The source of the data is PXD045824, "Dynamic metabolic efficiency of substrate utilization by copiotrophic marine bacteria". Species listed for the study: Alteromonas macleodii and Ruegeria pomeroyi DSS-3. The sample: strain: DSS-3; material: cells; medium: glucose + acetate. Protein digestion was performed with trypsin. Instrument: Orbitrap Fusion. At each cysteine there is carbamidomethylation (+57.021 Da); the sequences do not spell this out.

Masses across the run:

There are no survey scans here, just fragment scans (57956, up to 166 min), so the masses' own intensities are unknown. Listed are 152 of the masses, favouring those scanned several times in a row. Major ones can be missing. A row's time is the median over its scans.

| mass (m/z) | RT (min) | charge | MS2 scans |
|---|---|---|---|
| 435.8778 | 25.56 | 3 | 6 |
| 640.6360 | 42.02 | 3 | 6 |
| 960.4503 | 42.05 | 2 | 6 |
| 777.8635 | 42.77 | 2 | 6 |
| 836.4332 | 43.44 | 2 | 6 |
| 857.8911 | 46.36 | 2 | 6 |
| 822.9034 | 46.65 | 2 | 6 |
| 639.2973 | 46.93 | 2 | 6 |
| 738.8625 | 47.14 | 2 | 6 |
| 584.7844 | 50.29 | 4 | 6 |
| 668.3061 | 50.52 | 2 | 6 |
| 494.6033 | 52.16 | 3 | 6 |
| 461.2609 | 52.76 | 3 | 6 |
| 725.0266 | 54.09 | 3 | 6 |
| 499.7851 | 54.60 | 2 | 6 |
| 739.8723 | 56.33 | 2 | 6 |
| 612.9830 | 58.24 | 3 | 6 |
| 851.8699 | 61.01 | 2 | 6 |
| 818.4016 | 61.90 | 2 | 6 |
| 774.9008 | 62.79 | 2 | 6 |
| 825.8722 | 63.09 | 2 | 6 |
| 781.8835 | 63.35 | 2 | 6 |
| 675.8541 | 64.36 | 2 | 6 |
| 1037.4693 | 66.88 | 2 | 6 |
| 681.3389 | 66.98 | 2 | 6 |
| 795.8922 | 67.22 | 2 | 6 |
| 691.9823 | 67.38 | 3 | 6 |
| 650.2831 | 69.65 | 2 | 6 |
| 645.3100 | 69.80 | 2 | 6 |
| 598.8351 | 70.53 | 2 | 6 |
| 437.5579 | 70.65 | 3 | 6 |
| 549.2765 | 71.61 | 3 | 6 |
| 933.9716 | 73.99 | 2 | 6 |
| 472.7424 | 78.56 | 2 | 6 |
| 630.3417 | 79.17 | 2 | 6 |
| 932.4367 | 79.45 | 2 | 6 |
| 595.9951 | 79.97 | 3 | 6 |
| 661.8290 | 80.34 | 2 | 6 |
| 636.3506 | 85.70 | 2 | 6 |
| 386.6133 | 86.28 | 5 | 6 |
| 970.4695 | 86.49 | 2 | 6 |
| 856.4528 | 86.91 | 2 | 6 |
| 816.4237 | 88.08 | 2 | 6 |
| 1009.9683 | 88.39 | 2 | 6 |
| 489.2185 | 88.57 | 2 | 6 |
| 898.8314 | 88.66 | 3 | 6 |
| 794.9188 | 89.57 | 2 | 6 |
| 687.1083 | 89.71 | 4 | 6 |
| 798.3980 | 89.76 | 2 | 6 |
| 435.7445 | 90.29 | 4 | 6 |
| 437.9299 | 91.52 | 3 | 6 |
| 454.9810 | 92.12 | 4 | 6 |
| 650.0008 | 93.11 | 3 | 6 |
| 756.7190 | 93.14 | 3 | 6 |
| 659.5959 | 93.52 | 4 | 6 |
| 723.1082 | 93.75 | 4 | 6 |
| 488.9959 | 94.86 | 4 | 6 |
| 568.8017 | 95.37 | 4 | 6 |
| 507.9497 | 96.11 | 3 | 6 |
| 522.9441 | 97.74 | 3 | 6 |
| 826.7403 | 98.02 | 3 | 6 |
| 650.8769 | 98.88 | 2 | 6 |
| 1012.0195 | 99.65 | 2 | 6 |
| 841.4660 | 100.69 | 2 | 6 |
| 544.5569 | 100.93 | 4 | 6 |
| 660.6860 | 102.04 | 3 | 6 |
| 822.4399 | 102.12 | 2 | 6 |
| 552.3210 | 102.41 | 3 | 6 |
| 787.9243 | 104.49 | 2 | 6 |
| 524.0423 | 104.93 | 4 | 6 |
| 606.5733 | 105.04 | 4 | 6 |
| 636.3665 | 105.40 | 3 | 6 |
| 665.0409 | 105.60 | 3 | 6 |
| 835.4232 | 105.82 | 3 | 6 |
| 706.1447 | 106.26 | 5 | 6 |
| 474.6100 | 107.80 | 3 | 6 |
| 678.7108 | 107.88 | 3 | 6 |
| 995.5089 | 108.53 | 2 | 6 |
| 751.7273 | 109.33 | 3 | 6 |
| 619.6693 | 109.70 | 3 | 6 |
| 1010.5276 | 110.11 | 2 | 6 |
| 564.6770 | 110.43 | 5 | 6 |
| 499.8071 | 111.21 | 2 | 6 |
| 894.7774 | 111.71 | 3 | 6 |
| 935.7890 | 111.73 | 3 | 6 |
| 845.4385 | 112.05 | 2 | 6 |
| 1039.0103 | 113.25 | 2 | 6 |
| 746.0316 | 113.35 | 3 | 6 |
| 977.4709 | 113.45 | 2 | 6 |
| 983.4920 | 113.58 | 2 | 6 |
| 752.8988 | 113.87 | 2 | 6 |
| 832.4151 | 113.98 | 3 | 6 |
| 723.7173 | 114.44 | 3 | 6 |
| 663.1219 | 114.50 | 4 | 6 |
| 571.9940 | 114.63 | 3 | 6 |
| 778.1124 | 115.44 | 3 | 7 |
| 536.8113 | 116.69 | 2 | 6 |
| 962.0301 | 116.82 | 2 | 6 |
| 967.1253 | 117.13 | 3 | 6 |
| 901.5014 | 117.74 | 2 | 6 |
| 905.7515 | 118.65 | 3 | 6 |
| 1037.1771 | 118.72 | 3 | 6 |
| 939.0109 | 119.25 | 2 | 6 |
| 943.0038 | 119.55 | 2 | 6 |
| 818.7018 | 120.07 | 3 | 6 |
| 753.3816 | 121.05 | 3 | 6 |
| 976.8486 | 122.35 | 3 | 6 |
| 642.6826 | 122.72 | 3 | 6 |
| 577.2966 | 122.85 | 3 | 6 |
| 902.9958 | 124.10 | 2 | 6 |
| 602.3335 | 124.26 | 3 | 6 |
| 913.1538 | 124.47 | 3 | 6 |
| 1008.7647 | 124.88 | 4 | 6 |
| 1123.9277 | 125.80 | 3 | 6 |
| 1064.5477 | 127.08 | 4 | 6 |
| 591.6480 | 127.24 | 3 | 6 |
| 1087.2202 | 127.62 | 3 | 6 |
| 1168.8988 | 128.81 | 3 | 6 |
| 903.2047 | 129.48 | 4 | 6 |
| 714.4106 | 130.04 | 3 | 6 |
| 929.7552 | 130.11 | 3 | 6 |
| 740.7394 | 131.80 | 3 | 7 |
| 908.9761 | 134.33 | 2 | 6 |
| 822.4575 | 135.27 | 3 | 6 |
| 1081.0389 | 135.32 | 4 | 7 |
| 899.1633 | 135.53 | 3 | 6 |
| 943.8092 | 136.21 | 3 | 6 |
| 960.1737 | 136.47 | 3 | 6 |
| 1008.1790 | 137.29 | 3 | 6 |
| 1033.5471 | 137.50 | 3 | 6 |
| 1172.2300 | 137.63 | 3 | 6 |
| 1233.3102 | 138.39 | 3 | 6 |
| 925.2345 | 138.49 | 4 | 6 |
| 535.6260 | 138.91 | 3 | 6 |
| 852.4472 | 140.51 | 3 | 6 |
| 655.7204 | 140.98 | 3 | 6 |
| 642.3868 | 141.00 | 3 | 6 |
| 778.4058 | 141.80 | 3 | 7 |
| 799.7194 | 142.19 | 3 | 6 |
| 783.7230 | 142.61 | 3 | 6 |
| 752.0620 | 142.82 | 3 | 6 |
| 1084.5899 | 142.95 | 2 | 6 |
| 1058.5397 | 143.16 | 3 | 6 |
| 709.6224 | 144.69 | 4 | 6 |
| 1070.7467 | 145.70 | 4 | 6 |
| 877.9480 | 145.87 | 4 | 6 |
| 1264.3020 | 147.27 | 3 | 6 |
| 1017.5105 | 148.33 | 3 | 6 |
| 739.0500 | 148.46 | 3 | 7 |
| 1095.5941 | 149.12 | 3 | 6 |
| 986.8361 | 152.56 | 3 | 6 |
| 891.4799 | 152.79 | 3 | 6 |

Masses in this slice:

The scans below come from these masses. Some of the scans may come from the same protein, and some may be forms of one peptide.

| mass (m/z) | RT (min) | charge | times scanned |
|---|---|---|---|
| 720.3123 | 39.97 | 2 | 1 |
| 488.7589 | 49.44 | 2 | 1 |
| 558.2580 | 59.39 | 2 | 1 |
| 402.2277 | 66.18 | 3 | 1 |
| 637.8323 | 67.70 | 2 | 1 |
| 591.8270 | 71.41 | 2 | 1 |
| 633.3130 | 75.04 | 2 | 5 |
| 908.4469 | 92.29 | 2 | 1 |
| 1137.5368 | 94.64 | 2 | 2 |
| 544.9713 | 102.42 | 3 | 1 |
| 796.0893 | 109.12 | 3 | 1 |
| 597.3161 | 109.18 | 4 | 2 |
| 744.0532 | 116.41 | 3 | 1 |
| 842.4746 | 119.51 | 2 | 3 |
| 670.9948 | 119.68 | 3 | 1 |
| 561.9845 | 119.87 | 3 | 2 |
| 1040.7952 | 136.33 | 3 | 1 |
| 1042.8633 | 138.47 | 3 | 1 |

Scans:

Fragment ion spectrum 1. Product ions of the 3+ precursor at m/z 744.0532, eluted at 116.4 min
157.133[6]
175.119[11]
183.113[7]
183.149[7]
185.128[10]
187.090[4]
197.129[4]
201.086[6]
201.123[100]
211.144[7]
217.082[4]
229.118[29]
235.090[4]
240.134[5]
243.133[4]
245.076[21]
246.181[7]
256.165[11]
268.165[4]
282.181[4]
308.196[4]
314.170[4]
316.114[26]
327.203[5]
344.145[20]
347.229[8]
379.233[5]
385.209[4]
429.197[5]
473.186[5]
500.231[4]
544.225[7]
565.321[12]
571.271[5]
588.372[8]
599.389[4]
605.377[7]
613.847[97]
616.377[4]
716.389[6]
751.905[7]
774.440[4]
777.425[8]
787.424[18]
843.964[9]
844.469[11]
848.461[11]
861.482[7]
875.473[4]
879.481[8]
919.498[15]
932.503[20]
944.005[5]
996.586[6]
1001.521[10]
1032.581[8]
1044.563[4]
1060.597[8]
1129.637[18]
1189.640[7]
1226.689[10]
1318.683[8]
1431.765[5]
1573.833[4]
What each peak is: {"a2+": 201.123, "b2+": 229.118, "internal DEA": 316.114, "internal DE": 245.076, "y9+": 932.503, "b3+": 344.145, "y15++": 787.424, "internal AIA": 256.165, "y16++ isotope": 844.469, "internal AI": 185.128, "y19++": 1001.521, "y16++": 843.964, "y17++": 879.481, "y3+": 347.229, "y5+": 588.372, "y12+": 1318.683, "y10+": 1060.597, "b5+": 544.225, "y14++": 751.905, "y11+": 1189.640, "y2+": 246.181, "internal AI-CO": 157.133, "y13++": 716.389, "internal EA": 201.086, "internal LDEA": 429.197, "y18++": 944.005, "y13+": 1431.765, "b4+": 473.186, "internal AIAA": 327.203, "internal LE": 243.133, "internal DE-CO": 217.082, "internal EAIA": 385.209, "y7+": 774.440, "internal EAI": 314.170, "y15+": 1573.833}
Suggested sequence: DLDEAIAALEEKGTADQLTVK
Assignment confidence: 0.99

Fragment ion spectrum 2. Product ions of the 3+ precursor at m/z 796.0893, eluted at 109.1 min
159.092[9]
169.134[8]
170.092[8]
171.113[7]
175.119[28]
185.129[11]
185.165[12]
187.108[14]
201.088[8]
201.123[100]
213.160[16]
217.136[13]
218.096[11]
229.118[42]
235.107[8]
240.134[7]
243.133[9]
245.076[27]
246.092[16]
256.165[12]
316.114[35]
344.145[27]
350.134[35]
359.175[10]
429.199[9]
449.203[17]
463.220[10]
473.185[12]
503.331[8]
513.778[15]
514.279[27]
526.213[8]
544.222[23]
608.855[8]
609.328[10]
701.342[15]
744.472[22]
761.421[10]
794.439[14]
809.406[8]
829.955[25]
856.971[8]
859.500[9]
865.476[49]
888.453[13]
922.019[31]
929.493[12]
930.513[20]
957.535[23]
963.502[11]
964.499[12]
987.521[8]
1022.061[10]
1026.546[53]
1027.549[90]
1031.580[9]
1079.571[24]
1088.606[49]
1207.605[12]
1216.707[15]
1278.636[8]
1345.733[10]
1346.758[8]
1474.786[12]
Relative to scan 1, this peptide measures about 156.11 Da heavier. The peaks in common include that scan's b2+, b3+, b4+ and b5+. Shifted by that mass: scan 1's y3+ to 503.331 (y4+ here), y5+ to 744.472 (y6+ here), y9+ to 1088.606 (y10+ here), y10+ to 1216.707 (y11+ here), y11+ to 1345.733 (y12+ here).
What each peak is: {"a2+": 201.123, "y10+": 1088.606, "y16++": 865.476, "b2+": 229.118, "internal DEA": 316.114, "y17++": 922.019, "y1+": 175.119, "internal DE": 245.076, "b3+": 344.145, "y15++": 829.955, "y20++": 1079.571, "y18++": 957.535, "b5+": 544.222, "y6+": 744.472, "y11+": 1216.707, "y14++": 794.439, "b4+": 473.185, "internal AIA": 256.165, "y13+": 1474.786, "internal AI": 185.129, "y12+": 1345.733, "y19++": 1022.061, "y9+": 1031.580, "internal LE": 243.133, "y7+": 859.500, "internal LDEA": 429.199, "y4+": 503.331, "y11++": 608.855, "internal EA": 201.088, "b5-H2O+": 526.213, "y16-NH3++": 856.971}
Suggested sequence: DLDEAIAALEEKGTADQLTVKR
Assignment confidence: 0.99

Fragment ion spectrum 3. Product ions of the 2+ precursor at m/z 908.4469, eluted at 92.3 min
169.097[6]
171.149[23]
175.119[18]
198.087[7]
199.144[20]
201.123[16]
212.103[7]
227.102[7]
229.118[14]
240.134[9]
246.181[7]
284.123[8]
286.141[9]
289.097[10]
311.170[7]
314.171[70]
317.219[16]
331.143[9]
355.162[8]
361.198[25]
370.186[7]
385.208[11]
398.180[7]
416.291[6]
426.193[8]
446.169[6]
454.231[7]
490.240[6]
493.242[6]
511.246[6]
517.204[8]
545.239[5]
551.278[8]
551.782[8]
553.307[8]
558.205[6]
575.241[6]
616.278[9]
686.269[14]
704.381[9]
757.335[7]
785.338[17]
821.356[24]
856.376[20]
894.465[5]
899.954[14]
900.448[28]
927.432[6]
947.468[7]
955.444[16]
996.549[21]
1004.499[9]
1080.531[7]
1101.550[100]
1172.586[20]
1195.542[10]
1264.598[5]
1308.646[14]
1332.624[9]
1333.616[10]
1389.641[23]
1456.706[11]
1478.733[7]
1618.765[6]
What each peak is: {"y10+": 1101.550, "b3+": 314.171, "y13+": 1389.641, "a2+": 171.149, "y11+": 1172.586, "b2+": 199.144, "y3+": 317.219, "internal PGGWCQ": 686.269, "internal VDLG": 385.208, "internal GCA": 289.097, "y12+ isotope": 1333.616, "y12+": 1332.624, "internal LGC": 331.143, "y9+": 1004.499, "y6+": 704.381, "internal DLG": 286.141, "y10++ isotope": 551.782, "y10++": 551.278, "y2+": 246.181, "y8+": 947.468, "internal PGGW": 398.180, "internal PGG": 212.103, "internal DLGC": 446.169, "y4+": 416.291}
Suggested sequence: VVDLGCAPGGWCQVAVK
Assignment confidence: 0.99
Probably co-isolated: APIRDSLKDMAEEWR, 2+, precursor 908.95. Ions: b2+ 169.097, y1+ 175.119, y2+ 361.198, y3+ 490.240, b5+ 553.307, y6+ 821.356, b9+ 996.549, y10+ 1264.598, b13+ 1456.706

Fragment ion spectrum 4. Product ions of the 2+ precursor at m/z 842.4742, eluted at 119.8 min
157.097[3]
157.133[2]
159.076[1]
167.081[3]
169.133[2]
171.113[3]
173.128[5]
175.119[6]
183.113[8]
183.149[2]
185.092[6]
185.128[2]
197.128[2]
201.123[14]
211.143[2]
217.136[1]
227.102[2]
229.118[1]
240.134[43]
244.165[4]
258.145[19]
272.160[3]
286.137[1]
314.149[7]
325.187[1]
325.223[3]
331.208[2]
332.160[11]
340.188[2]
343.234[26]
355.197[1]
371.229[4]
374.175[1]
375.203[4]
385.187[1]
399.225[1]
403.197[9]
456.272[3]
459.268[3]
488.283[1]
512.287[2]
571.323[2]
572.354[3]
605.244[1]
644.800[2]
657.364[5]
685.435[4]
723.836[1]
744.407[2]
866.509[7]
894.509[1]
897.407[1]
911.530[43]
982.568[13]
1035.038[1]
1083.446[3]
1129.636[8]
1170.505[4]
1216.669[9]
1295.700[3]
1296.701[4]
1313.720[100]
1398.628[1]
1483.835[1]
What each peak is: {"y12+": 1313.720, "b3-H2O+": 240.134, "y8+": 911.530, "a4+": 343.234, "b3+": 258.145, "b2+": 201.123, "y9+": 982.568, "internal PSF": 332.160, "internal PSFA": 403.197, "y11+": 1216.669, "b2-H2O+": 183.113, "y10+": 1129.636, "internal PSF-H2O": 314.149, "y1+": 175.119, "internal PS": 185.092, "y12++": 657.364, "a2+": 173.128, "b4+": 371.229, "y6+": 685.435, "y12-NH3+": 1296.701, "internal TGI": 272.160, "internal PS-H2O": 167.081, "y8++": 456.272, "y12-H2O+": 1295.700, "internal GV": 157.097, "y5+": 572.354, "internal GI": 171.113, "y4+": 459.268, "internal PEL": 340.188, "y3+": 331.208, "internal PE": 227.102, "internal IP-CO": 183.149, "internal IP": 211.143, "y14+": 1483.835, "internal TG": 159.076, "y8-NH3+": 894.509, "internal GIPS": 355.197}
Suggested sequence: VTGIPSFAPELLQGVR
Assignment confidence: 0.99

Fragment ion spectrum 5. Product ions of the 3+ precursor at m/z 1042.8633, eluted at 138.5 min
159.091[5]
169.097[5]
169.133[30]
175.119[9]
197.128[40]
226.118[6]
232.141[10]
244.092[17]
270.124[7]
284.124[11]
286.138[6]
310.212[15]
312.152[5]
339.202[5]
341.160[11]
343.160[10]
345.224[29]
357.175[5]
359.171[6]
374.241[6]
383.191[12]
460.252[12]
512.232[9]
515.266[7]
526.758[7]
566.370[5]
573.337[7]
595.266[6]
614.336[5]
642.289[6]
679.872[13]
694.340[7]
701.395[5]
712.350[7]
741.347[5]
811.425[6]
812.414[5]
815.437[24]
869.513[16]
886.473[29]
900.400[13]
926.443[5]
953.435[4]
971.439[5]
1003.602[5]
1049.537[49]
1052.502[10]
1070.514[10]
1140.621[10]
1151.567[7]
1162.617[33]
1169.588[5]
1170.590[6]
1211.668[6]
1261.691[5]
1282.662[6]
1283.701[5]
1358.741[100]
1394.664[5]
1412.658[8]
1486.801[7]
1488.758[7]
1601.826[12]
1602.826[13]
What each peak is: {"y12+": 1358.741, "y9+": 1049.537, "internal PV": 197.128, "y10+": 1162.617, "internal PV-CO": 169.133, "y8+": 886.473, "y3+": 345.224, "y7+": 815.437, "internal DQ": 244.092, "internal PVI": 310.212, "y12++": 679.872, "y15+ isotope": 1602.826, "y4+": 460.252, "internal PGEV": 383.191, "y15+": 1601.826, "internal PGE": 284.124, "b3-H2O+": 341.160, "b10-H2O+": 1052.502, "y2+": 232.141, "b10+": 1070.514, "internal VDQ": 343.160, "y1+": 175.119, "internal PGEVE": 512.232, "b13+": 1412.658, "y14+": 1486.801, "y5+": 573.337, "b2-H2O+": 270.124, "b11-H2O+": 1151.567, "b3+": 359.171, "internal APG": 226.118, "internal GEV": 286.138, "b6+": 642.289, "b11+ isotope": 1170.590, "b7+": 741.347, "y6+": 701.395, "b13-H2O+": 1394.664, "internal AP": 169.097, "b11+": 1169.588, "y11+": 1261.691, "internal DQI": 357.175, "immonium W": 159.091, "b9+": 971.439, "b9-H2O+": 953.435}
Suggested sequence: WTAPGEVETVVDQIDGAPVIYANQLDLGR
Assignment confidence: 0.99
Probably co-isolated: MVAGVGVPQLTAIMDCAQAAGDVPVIADGGIK, 3+, precursor 1042.20. Ions: y4+ 374.241, b6+ 515.266, b7+ 614.336, y9+ 869.513, y12+ 1140.621, y13+ 1211.668

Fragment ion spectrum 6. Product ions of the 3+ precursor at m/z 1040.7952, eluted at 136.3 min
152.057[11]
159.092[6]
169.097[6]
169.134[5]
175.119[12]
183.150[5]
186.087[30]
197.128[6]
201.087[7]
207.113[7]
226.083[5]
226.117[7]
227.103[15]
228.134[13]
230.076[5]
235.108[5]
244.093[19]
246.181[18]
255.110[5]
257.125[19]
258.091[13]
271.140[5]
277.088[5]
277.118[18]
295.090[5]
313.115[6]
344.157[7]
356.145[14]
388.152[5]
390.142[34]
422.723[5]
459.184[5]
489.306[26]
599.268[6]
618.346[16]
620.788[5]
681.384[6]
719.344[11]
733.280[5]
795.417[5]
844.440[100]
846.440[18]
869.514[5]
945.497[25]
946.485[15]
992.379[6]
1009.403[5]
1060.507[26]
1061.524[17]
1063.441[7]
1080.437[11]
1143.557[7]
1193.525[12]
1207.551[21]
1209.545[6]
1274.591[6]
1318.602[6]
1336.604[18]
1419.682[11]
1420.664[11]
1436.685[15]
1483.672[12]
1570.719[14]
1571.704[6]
What each peak is: none made
Suggested sequence: no reliable match

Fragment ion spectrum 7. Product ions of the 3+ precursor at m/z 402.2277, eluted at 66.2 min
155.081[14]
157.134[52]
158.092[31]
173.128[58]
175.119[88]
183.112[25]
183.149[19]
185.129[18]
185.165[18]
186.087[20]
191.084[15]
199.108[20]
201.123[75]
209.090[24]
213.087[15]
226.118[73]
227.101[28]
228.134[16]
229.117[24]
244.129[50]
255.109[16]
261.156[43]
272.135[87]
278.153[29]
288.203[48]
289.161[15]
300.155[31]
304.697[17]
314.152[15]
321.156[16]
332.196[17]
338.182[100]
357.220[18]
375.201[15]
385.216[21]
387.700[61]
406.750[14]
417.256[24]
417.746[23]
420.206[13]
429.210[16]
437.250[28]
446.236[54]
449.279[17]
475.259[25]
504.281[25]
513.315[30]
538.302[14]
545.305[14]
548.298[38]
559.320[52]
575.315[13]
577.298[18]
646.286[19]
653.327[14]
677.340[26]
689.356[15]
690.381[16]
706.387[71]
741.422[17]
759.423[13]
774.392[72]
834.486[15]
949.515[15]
What each peak is: {"y6+": 706.387, "y4+": 446.236, "y5+": 559.320, "y2-NH3+": 244.129, "y2+": 261.156, "internal ALD": 300.155, "b8++": 437.250, "internal LDKF": 504.281, "y8++": 475.259, "y7++": 417.746, "y3+": 332.196, "y4-NH3+": 429.210, "internal FIN": 375.201, "y6-NH3+": 689.356, "y8+": 949.515, "y7+": 834.486}
Suggested sequence: AALDKFINANK
Assignment confidence: 0.99

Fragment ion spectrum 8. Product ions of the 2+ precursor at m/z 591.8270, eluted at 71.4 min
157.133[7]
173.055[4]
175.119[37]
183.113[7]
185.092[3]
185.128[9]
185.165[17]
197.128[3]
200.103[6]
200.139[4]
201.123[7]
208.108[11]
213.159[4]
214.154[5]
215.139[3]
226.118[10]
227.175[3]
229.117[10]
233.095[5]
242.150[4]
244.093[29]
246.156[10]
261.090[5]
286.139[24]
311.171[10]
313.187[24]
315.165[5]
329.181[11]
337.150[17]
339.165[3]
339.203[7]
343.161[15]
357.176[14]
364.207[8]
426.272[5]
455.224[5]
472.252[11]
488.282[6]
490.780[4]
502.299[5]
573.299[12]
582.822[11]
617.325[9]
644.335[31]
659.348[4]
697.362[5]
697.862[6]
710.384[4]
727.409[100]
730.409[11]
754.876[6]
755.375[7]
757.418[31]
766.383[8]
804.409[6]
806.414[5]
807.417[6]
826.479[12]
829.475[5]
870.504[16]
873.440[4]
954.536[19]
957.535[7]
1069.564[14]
What each peak is: {"y6+": 727.409, "y1+": 175.119, "internal DGA": 244.093, "b3+": 286.139, "y9+": 954.536, "internal DGAV": 343.161, "b4+": 357.176, "y10+": 1069.564, "y7+": 826.479, "prec-H2O++": 582.822, "a4+": 329.181, "b2+": 229.117, "y6++": 364.207, "a2+": 201.123, "internal PQL": 339.203, "y4+": 502.299, "y6-NH3+": 710.384, "b4-H2O+": 339.165}
Suggested sequence: IDGAVPQLVDR
Assignment confidence: 0.99

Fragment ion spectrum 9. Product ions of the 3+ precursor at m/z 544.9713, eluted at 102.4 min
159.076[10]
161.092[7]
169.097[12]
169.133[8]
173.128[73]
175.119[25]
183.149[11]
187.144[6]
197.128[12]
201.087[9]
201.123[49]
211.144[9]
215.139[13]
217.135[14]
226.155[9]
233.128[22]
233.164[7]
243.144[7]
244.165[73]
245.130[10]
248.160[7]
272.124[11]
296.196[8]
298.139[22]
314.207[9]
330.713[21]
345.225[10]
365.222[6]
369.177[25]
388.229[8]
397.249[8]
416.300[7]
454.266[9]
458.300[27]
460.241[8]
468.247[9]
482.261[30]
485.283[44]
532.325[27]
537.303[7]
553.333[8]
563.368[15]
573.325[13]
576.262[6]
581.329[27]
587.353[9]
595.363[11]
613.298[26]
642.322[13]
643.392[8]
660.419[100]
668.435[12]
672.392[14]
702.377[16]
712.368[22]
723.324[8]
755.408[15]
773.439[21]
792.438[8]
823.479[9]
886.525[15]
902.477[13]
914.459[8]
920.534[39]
What each peak is: {"y5+": 660.419, "y7+": 920.534, "internal PAEAL": 482.261, "b6+": 581.329, "internal PAEALM": 613.298, "internal PAEA": 369.177, "internal PAE": 298.139, "b7+": 712.368, "y5++": 330.713, "y4+": 563.368, "b2+": 197.128, "internal AEA": 272.124, "y6+": 823.479, "b5+": 468.247, "y5-NH3+": 643.392, "a6+": 553.333, "a2+": 169.133, "y3+": 416.300}
Suggested sequence: VPAEALMPYPFLRK isolated at M+1
Assignment confidence: 0.99

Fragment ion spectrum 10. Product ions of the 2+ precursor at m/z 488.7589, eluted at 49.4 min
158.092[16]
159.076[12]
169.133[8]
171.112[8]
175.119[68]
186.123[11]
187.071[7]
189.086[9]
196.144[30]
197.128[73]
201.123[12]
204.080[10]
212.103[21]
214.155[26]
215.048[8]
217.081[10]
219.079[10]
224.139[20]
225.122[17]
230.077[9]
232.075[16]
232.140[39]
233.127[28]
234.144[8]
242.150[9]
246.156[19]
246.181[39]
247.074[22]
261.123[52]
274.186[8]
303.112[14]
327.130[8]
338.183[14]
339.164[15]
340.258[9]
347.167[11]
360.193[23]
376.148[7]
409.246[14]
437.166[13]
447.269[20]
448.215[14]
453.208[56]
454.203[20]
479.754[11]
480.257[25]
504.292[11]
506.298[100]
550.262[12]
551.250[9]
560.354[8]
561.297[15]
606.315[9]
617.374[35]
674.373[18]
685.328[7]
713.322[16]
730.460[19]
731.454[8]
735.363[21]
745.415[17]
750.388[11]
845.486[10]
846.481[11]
What each peak is: {"y4+": 506.298, "b4-H2O+": 453.208, "y2+": 246.181, "a2+": 214.155, "internal PYV": 360.193, "y6+": 735.363, "b2-H2O+": 224.139, "b2-NH3+": 225.122, "b6-H2O+": 713.322, "b3-NH3+": 339.164, "b3-H2O+": 338.183, "y3+": 409.246, "b5-H2O+": 550.262, "prec-H2O++": 479.754, "b5-NH3+": 551.250, "b2+": 242.150, "internal NDP": 327.130, "internal DPY": 376.148}
Suggested sequence: QLNDPYVK
Assignment confidence: 0.99
Probably co-isolated: MDLGISGKR, 2+, precursor 488.77. Ions: y1+ 175.119, b2+ 247.074, y4+ 447.269, y5+ 560.354, y6+ 617.374, y7+ 730.460, y8+ 845.486

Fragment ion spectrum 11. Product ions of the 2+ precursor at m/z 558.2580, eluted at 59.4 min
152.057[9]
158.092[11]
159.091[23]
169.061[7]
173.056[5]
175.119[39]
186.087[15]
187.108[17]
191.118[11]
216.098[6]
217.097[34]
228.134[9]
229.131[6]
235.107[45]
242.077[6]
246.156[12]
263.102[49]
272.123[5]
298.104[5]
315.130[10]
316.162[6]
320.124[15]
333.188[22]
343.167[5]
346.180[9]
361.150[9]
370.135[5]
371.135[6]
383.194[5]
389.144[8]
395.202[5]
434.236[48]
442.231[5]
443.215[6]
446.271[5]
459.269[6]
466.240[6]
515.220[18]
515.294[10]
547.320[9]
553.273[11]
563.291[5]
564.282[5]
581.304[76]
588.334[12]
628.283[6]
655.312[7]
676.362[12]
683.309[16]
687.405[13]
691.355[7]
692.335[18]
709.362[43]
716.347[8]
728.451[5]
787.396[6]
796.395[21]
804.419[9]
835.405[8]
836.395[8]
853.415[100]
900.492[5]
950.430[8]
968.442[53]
What each peak is: {"y8+": 853.415, "y5+": 581.304, "y9+": 968.442, "b2+": 263.102, "y4+": 434.236, "a2+": 235.107, "y6+": 709.362, "y1+": 175.119, "y3+": 333.188, "y7+": 796.395, "y6-NH3+": 692.335, "b3+": 320.124, "y2+": 246.156, "y1-NH3+": 158.092, "y6-H2O++": 346.180, "y9-H2O+": 950.430, "y8-NH3+": 836.395, "y8-H2O+": 835.405, "b4-H2O+": 389.144, "y6-H2O+": 691.355, "internal SQ": 216.098, "y3-NH3+": 316.162, "y2-NH3+": 229.131, "internal DG": 173.056, "y5-NH3+": 564.282, "y5-H2O+": 563.291}
Suggested sequence: FDGSQFTSAR
Assignment confidence: 0.99

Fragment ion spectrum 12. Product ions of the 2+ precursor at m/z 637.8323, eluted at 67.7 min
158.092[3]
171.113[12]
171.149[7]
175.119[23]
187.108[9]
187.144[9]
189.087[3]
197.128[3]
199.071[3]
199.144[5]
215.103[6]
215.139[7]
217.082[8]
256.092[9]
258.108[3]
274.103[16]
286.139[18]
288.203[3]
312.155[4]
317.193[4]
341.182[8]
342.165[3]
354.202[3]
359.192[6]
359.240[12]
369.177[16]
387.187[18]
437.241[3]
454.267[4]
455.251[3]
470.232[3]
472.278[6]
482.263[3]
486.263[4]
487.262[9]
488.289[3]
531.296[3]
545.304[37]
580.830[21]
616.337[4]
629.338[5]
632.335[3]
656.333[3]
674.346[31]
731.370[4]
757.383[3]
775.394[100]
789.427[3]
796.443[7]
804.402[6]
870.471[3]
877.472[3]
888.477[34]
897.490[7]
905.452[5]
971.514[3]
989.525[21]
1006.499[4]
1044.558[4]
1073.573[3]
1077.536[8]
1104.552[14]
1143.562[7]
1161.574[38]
What each peak is: {"y7+": 775.394, "y11+": 1161.574, "y5+": 545.304, "y8+": 888.477, "y6+": 674.346, "y1+": 175.119, "y9+": 989.525, "b3+": 286.139, "b4+": 387.187, "internal GDT": 274.103, "b4-H2O+": 369.177, "y10+": 1104.552, "b2+": 171.113, "y3+": 359.240, "internal GDT-H2O": 256.092, "internal TL-CO": 187.144, "internal DT": 217.082, "internal TL": 215.139, "y11-H2O+": 1143.562, "a4+": 359.192, "y9-H2O++": 486.263, "y1-NH3+": 158.092, "internal DT-CO": 189.087, "y7-H2O+": 757.383, "internal GEA": 258.108, "y2+": 288.203, "y9-H2O+": 971.514, "internal TL-H2O": 197.128, "b5-H2O+": 482.263, "y6-H2O+": 656.333, "internal DT-H2O": 199.071, "y8-H2O+": 870.471}
Suggested sequence: IGDTLTEGEALR
Assignment confidence: 0.99
Probably co-isolated: VVATTGMIADAAR, 2+, precursor 638.34. Ions: b2+ 199.144, y3+ 317.193, b5+ 472.278, y6+ 616.337, y8+ 804.402, y9+ 905.452, y10+ 1006.499, y11+ 1077.536

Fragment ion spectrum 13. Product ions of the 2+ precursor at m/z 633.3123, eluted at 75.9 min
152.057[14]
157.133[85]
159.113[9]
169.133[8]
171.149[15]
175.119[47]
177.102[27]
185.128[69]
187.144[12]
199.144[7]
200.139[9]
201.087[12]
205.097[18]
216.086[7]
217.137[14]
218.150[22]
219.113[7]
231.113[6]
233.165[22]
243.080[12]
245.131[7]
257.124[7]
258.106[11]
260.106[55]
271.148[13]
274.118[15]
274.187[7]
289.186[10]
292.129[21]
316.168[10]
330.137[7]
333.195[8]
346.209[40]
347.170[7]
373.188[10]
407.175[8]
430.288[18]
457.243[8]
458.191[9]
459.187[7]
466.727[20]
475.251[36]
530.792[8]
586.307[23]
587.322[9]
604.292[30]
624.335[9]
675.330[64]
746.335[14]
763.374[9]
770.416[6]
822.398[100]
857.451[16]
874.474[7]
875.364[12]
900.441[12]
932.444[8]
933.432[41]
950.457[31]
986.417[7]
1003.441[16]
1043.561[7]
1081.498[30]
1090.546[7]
What each peak is: {"y8+": 822.398, "a2+": 157.133, "b2+": 185.128, "y7+": 675.330, "internal MQ": 260.106, "y9-NH3+": 933.432, "y4+": 346.209, "y5+": 475.251, "y9+": 950.457, "y10+": 1081.498, "y6+": 604.292, "y2+": 218.150, "y9-H2O++": 466.727, "internal LM-CO": 217.137, "internal AE": 201.087, "internal EGA": 258.106, "internal LMQ": 373.188, "y3+": 289.186, "b3+": 316.168, "y2-H2O+": 200.139, "internal MQF": 407.175, "y9-H2O+": 932.444, "y5-H2O+": 457.243, "internal FA": 219.113, "internal LM": 245.131, "internal QFA": 347.170}
Suggested sequence: ALMQFAEEGAAK
Assignment confidence: 0.99
Probably co-isolated: GFSVSELDVRR, 2+, precursor 632.84. Ions: y1+ 175.119, b2+ 205.097, b3+ 292.129, y3+ 430.288, y7+ 874.474, b10+ 1090.546

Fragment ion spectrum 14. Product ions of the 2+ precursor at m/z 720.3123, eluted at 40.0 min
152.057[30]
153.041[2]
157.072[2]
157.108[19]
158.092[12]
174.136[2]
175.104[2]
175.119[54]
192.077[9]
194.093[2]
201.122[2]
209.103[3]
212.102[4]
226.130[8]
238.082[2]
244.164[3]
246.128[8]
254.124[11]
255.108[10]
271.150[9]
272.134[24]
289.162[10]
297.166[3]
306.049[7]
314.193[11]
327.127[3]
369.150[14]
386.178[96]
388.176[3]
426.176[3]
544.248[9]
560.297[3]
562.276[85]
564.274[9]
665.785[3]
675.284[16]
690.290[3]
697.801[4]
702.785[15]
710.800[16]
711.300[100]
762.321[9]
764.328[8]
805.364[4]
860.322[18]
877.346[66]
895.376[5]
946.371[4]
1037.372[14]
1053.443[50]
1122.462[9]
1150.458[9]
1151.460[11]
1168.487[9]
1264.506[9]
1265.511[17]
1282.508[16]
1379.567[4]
What each peak is: none made
Suggested sequence: no confident match

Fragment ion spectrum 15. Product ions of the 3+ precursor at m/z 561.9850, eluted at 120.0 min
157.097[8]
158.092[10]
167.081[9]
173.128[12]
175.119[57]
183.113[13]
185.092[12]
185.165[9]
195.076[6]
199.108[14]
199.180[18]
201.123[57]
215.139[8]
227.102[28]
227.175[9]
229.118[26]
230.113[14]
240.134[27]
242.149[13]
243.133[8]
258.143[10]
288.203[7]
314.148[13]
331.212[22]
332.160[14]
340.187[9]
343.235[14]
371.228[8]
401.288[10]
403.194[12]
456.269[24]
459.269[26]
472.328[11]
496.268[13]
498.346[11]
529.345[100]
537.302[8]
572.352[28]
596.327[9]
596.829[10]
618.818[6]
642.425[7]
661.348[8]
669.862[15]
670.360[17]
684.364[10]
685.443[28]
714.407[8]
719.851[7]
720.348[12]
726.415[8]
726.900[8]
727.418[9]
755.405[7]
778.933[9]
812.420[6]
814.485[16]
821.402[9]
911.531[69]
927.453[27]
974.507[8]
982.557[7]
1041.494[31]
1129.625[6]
Same neutral mass as scan 4, at another charge and at about the same time. The peaks in common include scan 4's y3+, y4+, y5+, y6+, y8+, y8++, y9+ and y10+.
What each peak is: {"y8+": 911.531, "y1+": 175.119, "b2+": 201.123, "y5+": 572.352, "y6+": 685.443, "internal PE": 227.102, "b3-H2O+": 240.134, "y4+": 459.269, "y8++": 456.269, "y3+": 331.212, "internal LL-CO": 199.180, "y7+": 814.485, "a4+": 343.235, "internal PSF": 332.160, "internal PE-CO": 199.108, "internal LQ": 242.149, "b2-H2O+": 183.113, "internal PSF-H2O": 314.148, "internal PSFA": 403.194, "internal PS": 185.092, "a2+": 173.128, "b7-H2O+": 684.364, "y1-NH3+": 158.092, "b3+": 258.143, "internal PEL": 340.187, "internal LL": 227.175, "internal PS-H2O": 167.081, "b4+": 371.228, "internal EL-CO": 215.139, "internal GV": 157.097, "internal EL": 243.133, "b6-H2O+": 537.302, "y9+": 982.557, "b8-H2O+": 755.405, "y10+": 1129.625}
Suggested sequence: VTGIPSFAPELLQGVR
Assignment confidence: 0.99

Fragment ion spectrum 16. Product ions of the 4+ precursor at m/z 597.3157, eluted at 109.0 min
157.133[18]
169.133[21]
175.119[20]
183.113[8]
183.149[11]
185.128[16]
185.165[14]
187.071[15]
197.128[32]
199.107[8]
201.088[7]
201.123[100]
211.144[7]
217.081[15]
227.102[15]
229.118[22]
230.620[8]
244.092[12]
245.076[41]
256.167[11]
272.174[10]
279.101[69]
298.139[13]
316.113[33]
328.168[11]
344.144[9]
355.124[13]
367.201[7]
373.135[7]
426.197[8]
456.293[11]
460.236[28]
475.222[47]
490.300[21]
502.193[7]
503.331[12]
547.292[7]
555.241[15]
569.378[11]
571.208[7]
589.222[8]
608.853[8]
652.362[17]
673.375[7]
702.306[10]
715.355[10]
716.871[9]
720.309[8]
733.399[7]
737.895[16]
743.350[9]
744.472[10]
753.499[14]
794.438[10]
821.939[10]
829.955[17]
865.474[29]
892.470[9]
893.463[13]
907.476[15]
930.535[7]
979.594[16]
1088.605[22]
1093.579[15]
The same neutral mass as scan 2, in a different charge state and at about the same time. The peaks in common include scan 2's y1+, y4+, y6+, y10+, y11++, y14++, y15++ and y16++.
What each peak is: {"a2+": 201.123, "internal DEA": 316.113, "y16++": 865.474, "y10+": 1088.605, "b2+": 229.118, "y1+": 175.119, "y15++": 829.955, "y13++": 737.895, "y4+": 503.331, "internal AIA": 256.167, "y14++": 794.438, "y6+": 744.472, "b3+": 344.144, "y11++": 608.853, "y12++": 673.375, "y8+": 930.535}
Suggested sequence: DLDEAIAALEEKGTADQLTVKR
Assignment confidence: 0.99

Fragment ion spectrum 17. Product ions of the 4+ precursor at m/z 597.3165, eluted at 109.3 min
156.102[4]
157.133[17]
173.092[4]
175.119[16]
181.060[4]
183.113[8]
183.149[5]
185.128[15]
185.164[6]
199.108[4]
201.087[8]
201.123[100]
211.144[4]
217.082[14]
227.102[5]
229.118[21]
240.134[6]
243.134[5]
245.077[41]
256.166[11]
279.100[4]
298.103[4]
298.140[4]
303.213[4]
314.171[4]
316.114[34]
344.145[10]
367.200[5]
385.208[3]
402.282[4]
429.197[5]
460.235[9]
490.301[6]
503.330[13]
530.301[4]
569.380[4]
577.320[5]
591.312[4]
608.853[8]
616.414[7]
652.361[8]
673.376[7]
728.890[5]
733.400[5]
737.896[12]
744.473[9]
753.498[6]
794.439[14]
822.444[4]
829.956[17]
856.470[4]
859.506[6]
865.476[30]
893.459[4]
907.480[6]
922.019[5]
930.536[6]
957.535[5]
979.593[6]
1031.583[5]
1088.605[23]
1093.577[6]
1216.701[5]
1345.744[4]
The same precursor as scan 16 and at about the same time. Recurring here: scan 16's y8+, y10+, y11++, y12++, y13++, y14++, y15++ and y16++.
What each peak is: {"a2+": 201.123, "internal DE": 245.077, "internal DEA": 316.114, "y16++": 865.476, "y10+": 1088.605, "b2+": 229.118, "internal AI-CO": 157.133, "y15++": 829.956, "y1+": 175.119, "internal AI": 185.128, "internal DE-CO": 217.082, "y14++": 794.439, "y4+": 503.330, "y13++": 737.896, "internal AIA": 256.166, "b3+": 344.145, "y6+": 744.473, "y11++": 608.853, "internal EA": 201.087, "y12++": 673.376, "y5+": 616.414, "y7+": 859.506, "y8+": 930.536, "y11+": 1216.701, "y16+++": 577.320, "y9+": 1031.583, "y17++": 922.019, "y13-H2O++": 728.890, "y18++": 957.535, "internal LDEA": 429.197, "internal LE": 243.134, "y3+": 402.282, "internal TA": 173.092, "y2+": 303.213, "internal EAI": 314.171, "y12+": 1345.744, "internal DEA-H2O": 298.103, "y16-H2O++": 856.470, "internal EAIA": 385.208}
Suggested sequence: DLDEAIAALEEKGTADQLTVKR
Assignment confidence: 0.99

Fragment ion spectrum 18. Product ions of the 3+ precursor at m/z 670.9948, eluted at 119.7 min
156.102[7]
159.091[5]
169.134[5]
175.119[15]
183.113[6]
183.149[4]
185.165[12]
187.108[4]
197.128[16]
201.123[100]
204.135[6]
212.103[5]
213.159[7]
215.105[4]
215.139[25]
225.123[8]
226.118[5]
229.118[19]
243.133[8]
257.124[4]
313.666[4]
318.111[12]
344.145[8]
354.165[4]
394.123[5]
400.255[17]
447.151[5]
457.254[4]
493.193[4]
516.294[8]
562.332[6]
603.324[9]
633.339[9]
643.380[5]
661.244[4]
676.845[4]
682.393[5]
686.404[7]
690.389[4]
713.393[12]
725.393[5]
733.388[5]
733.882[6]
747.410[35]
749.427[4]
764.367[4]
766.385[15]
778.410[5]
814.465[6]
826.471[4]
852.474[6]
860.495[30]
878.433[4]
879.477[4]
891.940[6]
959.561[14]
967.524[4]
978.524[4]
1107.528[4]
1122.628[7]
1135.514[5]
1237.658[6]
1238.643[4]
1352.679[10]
What each peak is: none made
Suggested sequence: no confident match

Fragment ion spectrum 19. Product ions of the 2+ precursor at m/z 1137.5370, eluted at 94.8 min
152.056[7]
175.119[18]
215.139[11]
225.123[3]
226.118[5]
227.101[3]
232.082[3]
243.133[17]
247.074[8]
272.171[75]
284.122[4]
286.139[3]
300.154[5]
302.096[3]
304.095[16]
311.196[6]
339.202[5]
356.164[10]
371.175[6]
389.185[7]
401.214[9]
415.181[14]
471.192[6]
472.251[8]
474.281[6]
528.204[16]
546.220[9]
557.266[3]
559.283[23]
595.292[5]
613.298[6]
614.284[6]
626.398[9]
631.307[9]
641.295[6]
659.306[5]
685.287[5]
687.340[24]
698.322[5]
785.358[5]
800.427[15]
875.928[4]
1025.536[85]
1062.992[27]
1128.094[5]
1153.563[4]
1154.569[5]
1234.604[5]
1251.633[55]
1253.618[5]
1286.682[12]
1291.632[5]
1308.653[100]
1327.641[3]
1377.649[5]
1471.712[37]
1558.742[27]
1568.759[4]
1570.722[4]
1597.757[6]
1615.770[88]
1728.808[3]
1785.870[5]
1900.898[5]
What each peak is: {"y12+": 1308.653, "y15+": 1615.770, "y9+": 1025.536, "y2+": 272.171, "y11+": 1251.633, "y13+": 1471.712, "y14+": 1558.742, "y6+": 687.340, "y5+": 559.283, "y1+": 175.119, "b2+": 243.133, "internal MDG": 304.095, "y7+": 800.427, "a2+": 215.139, "b3-H2O+": 356.164, "b5+": 546.220, "y3+": 401.214, "a6+": 631.307, "internal MD": 247.074, "y4+": 472.251, "b6-H2O+": 641.295, "y15-H2O+": 1597.757, "b4-H2O+": 471.192, "y10+": 1154.569, "internal PQ": 226.118, "y11-NH3+": 1234.604, "b6+": 659.306, "y17+": 1785.870, "internal PQI": 339.202, "y18+": 1900.898, "b7-H2O+": 698.322, "y12-NH3+": 1291.632, "internal GPE": 284.122, "internal PE": 227.101, "internal DGI": 286.139, "b2-H2O+": 225.123}
Suggested sequence: ELMDGIGSYGPEPQIQSAEPR
Assignment confidence: 0.99

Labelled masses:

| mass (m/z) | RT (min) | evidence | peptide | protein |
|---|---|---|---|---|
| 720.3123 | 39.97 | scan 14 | no label | - |
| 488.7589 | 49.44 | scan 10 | QLNDPYVK | rlmE |
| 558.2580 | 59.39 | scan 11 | FDGSQFTSAR | prfC |
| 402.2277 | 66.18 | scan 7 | AALDKFINANK | prfC |
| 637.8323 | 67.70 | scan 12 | IGDTLTEGEALR | prfC |
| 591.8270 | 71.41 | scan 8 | IDGAVPQLVDR | Strictosidine synthase family protein (Q5LP26) |
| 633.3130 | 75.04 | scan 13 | ALMQFAEEGAAK | prfC |
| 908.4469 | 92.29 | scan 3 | VVDLGCAPGGWCQVAVK | rlmE |
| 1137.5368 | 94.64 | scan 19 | ELMDGIGSYGPEPQIQSAEPR | prfC |
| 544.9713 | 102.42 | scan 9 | VPAEALMPYPFLRK isolated at M+1 | Strictosidine synthase family protein (Q5LP26) |
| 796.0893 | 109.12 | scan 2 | DLDEAIAALEEKGTADQLTVKR | DUF465 domain-containing protein (Q5LV08) |
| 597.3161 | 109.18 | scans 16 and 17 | DLDEAIAALEEKGTADQLTVKR | DUF465 domain-containing protein (Q5LV08) |
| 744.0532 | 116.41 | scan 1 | DLDEAIAALEEKGTADQLTVK | DUF465 domain-containing protein (Q5LV08) |
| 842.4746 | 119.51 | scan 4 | VTGIPSFAPELLQGVR | prfC |
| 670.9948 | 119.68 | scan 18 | no label | - |
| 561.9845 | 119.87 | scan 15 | VTGIPSFAPELLQGVR | prfC |
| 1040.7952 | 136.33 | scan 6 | no label | - |
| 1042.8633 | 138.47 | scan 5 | WTAPGEVETVVDQIDGAPVIYANQLDLGR | Strictosidine synthase family protein (Q5LP26) |

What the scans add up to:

- Scans 1, 2, 16 and 17: 2 peptides of DUF465 domain-containing protein (SPO0894, Q5LV08). These scans cover residues 37-58 of its 83 residues.
- Scans 3 and 10: 2 peptides of Ribosomal RNA large subunit methyltransferase E (rlmE, Q5LSB0). These scans cover residues 34-41 and 72-88 of its 233 residues.
- Scans 4, 7, 11, 12, 13, 15 and 19: 6 peptides of Peptide chain release factor 3 (prfC, Q5LQ01). These scans cover residues 272-292, 380-407, 420-431, 468-477 and 484-494 of its 535 residues.
- Scans 5, 8 and 9: 3 peptides of Strictosidine synthase family protein (SPO3026, Q5LP26). These scans cover residues 118-128, 156-184 and 307-320 of its 391 residues.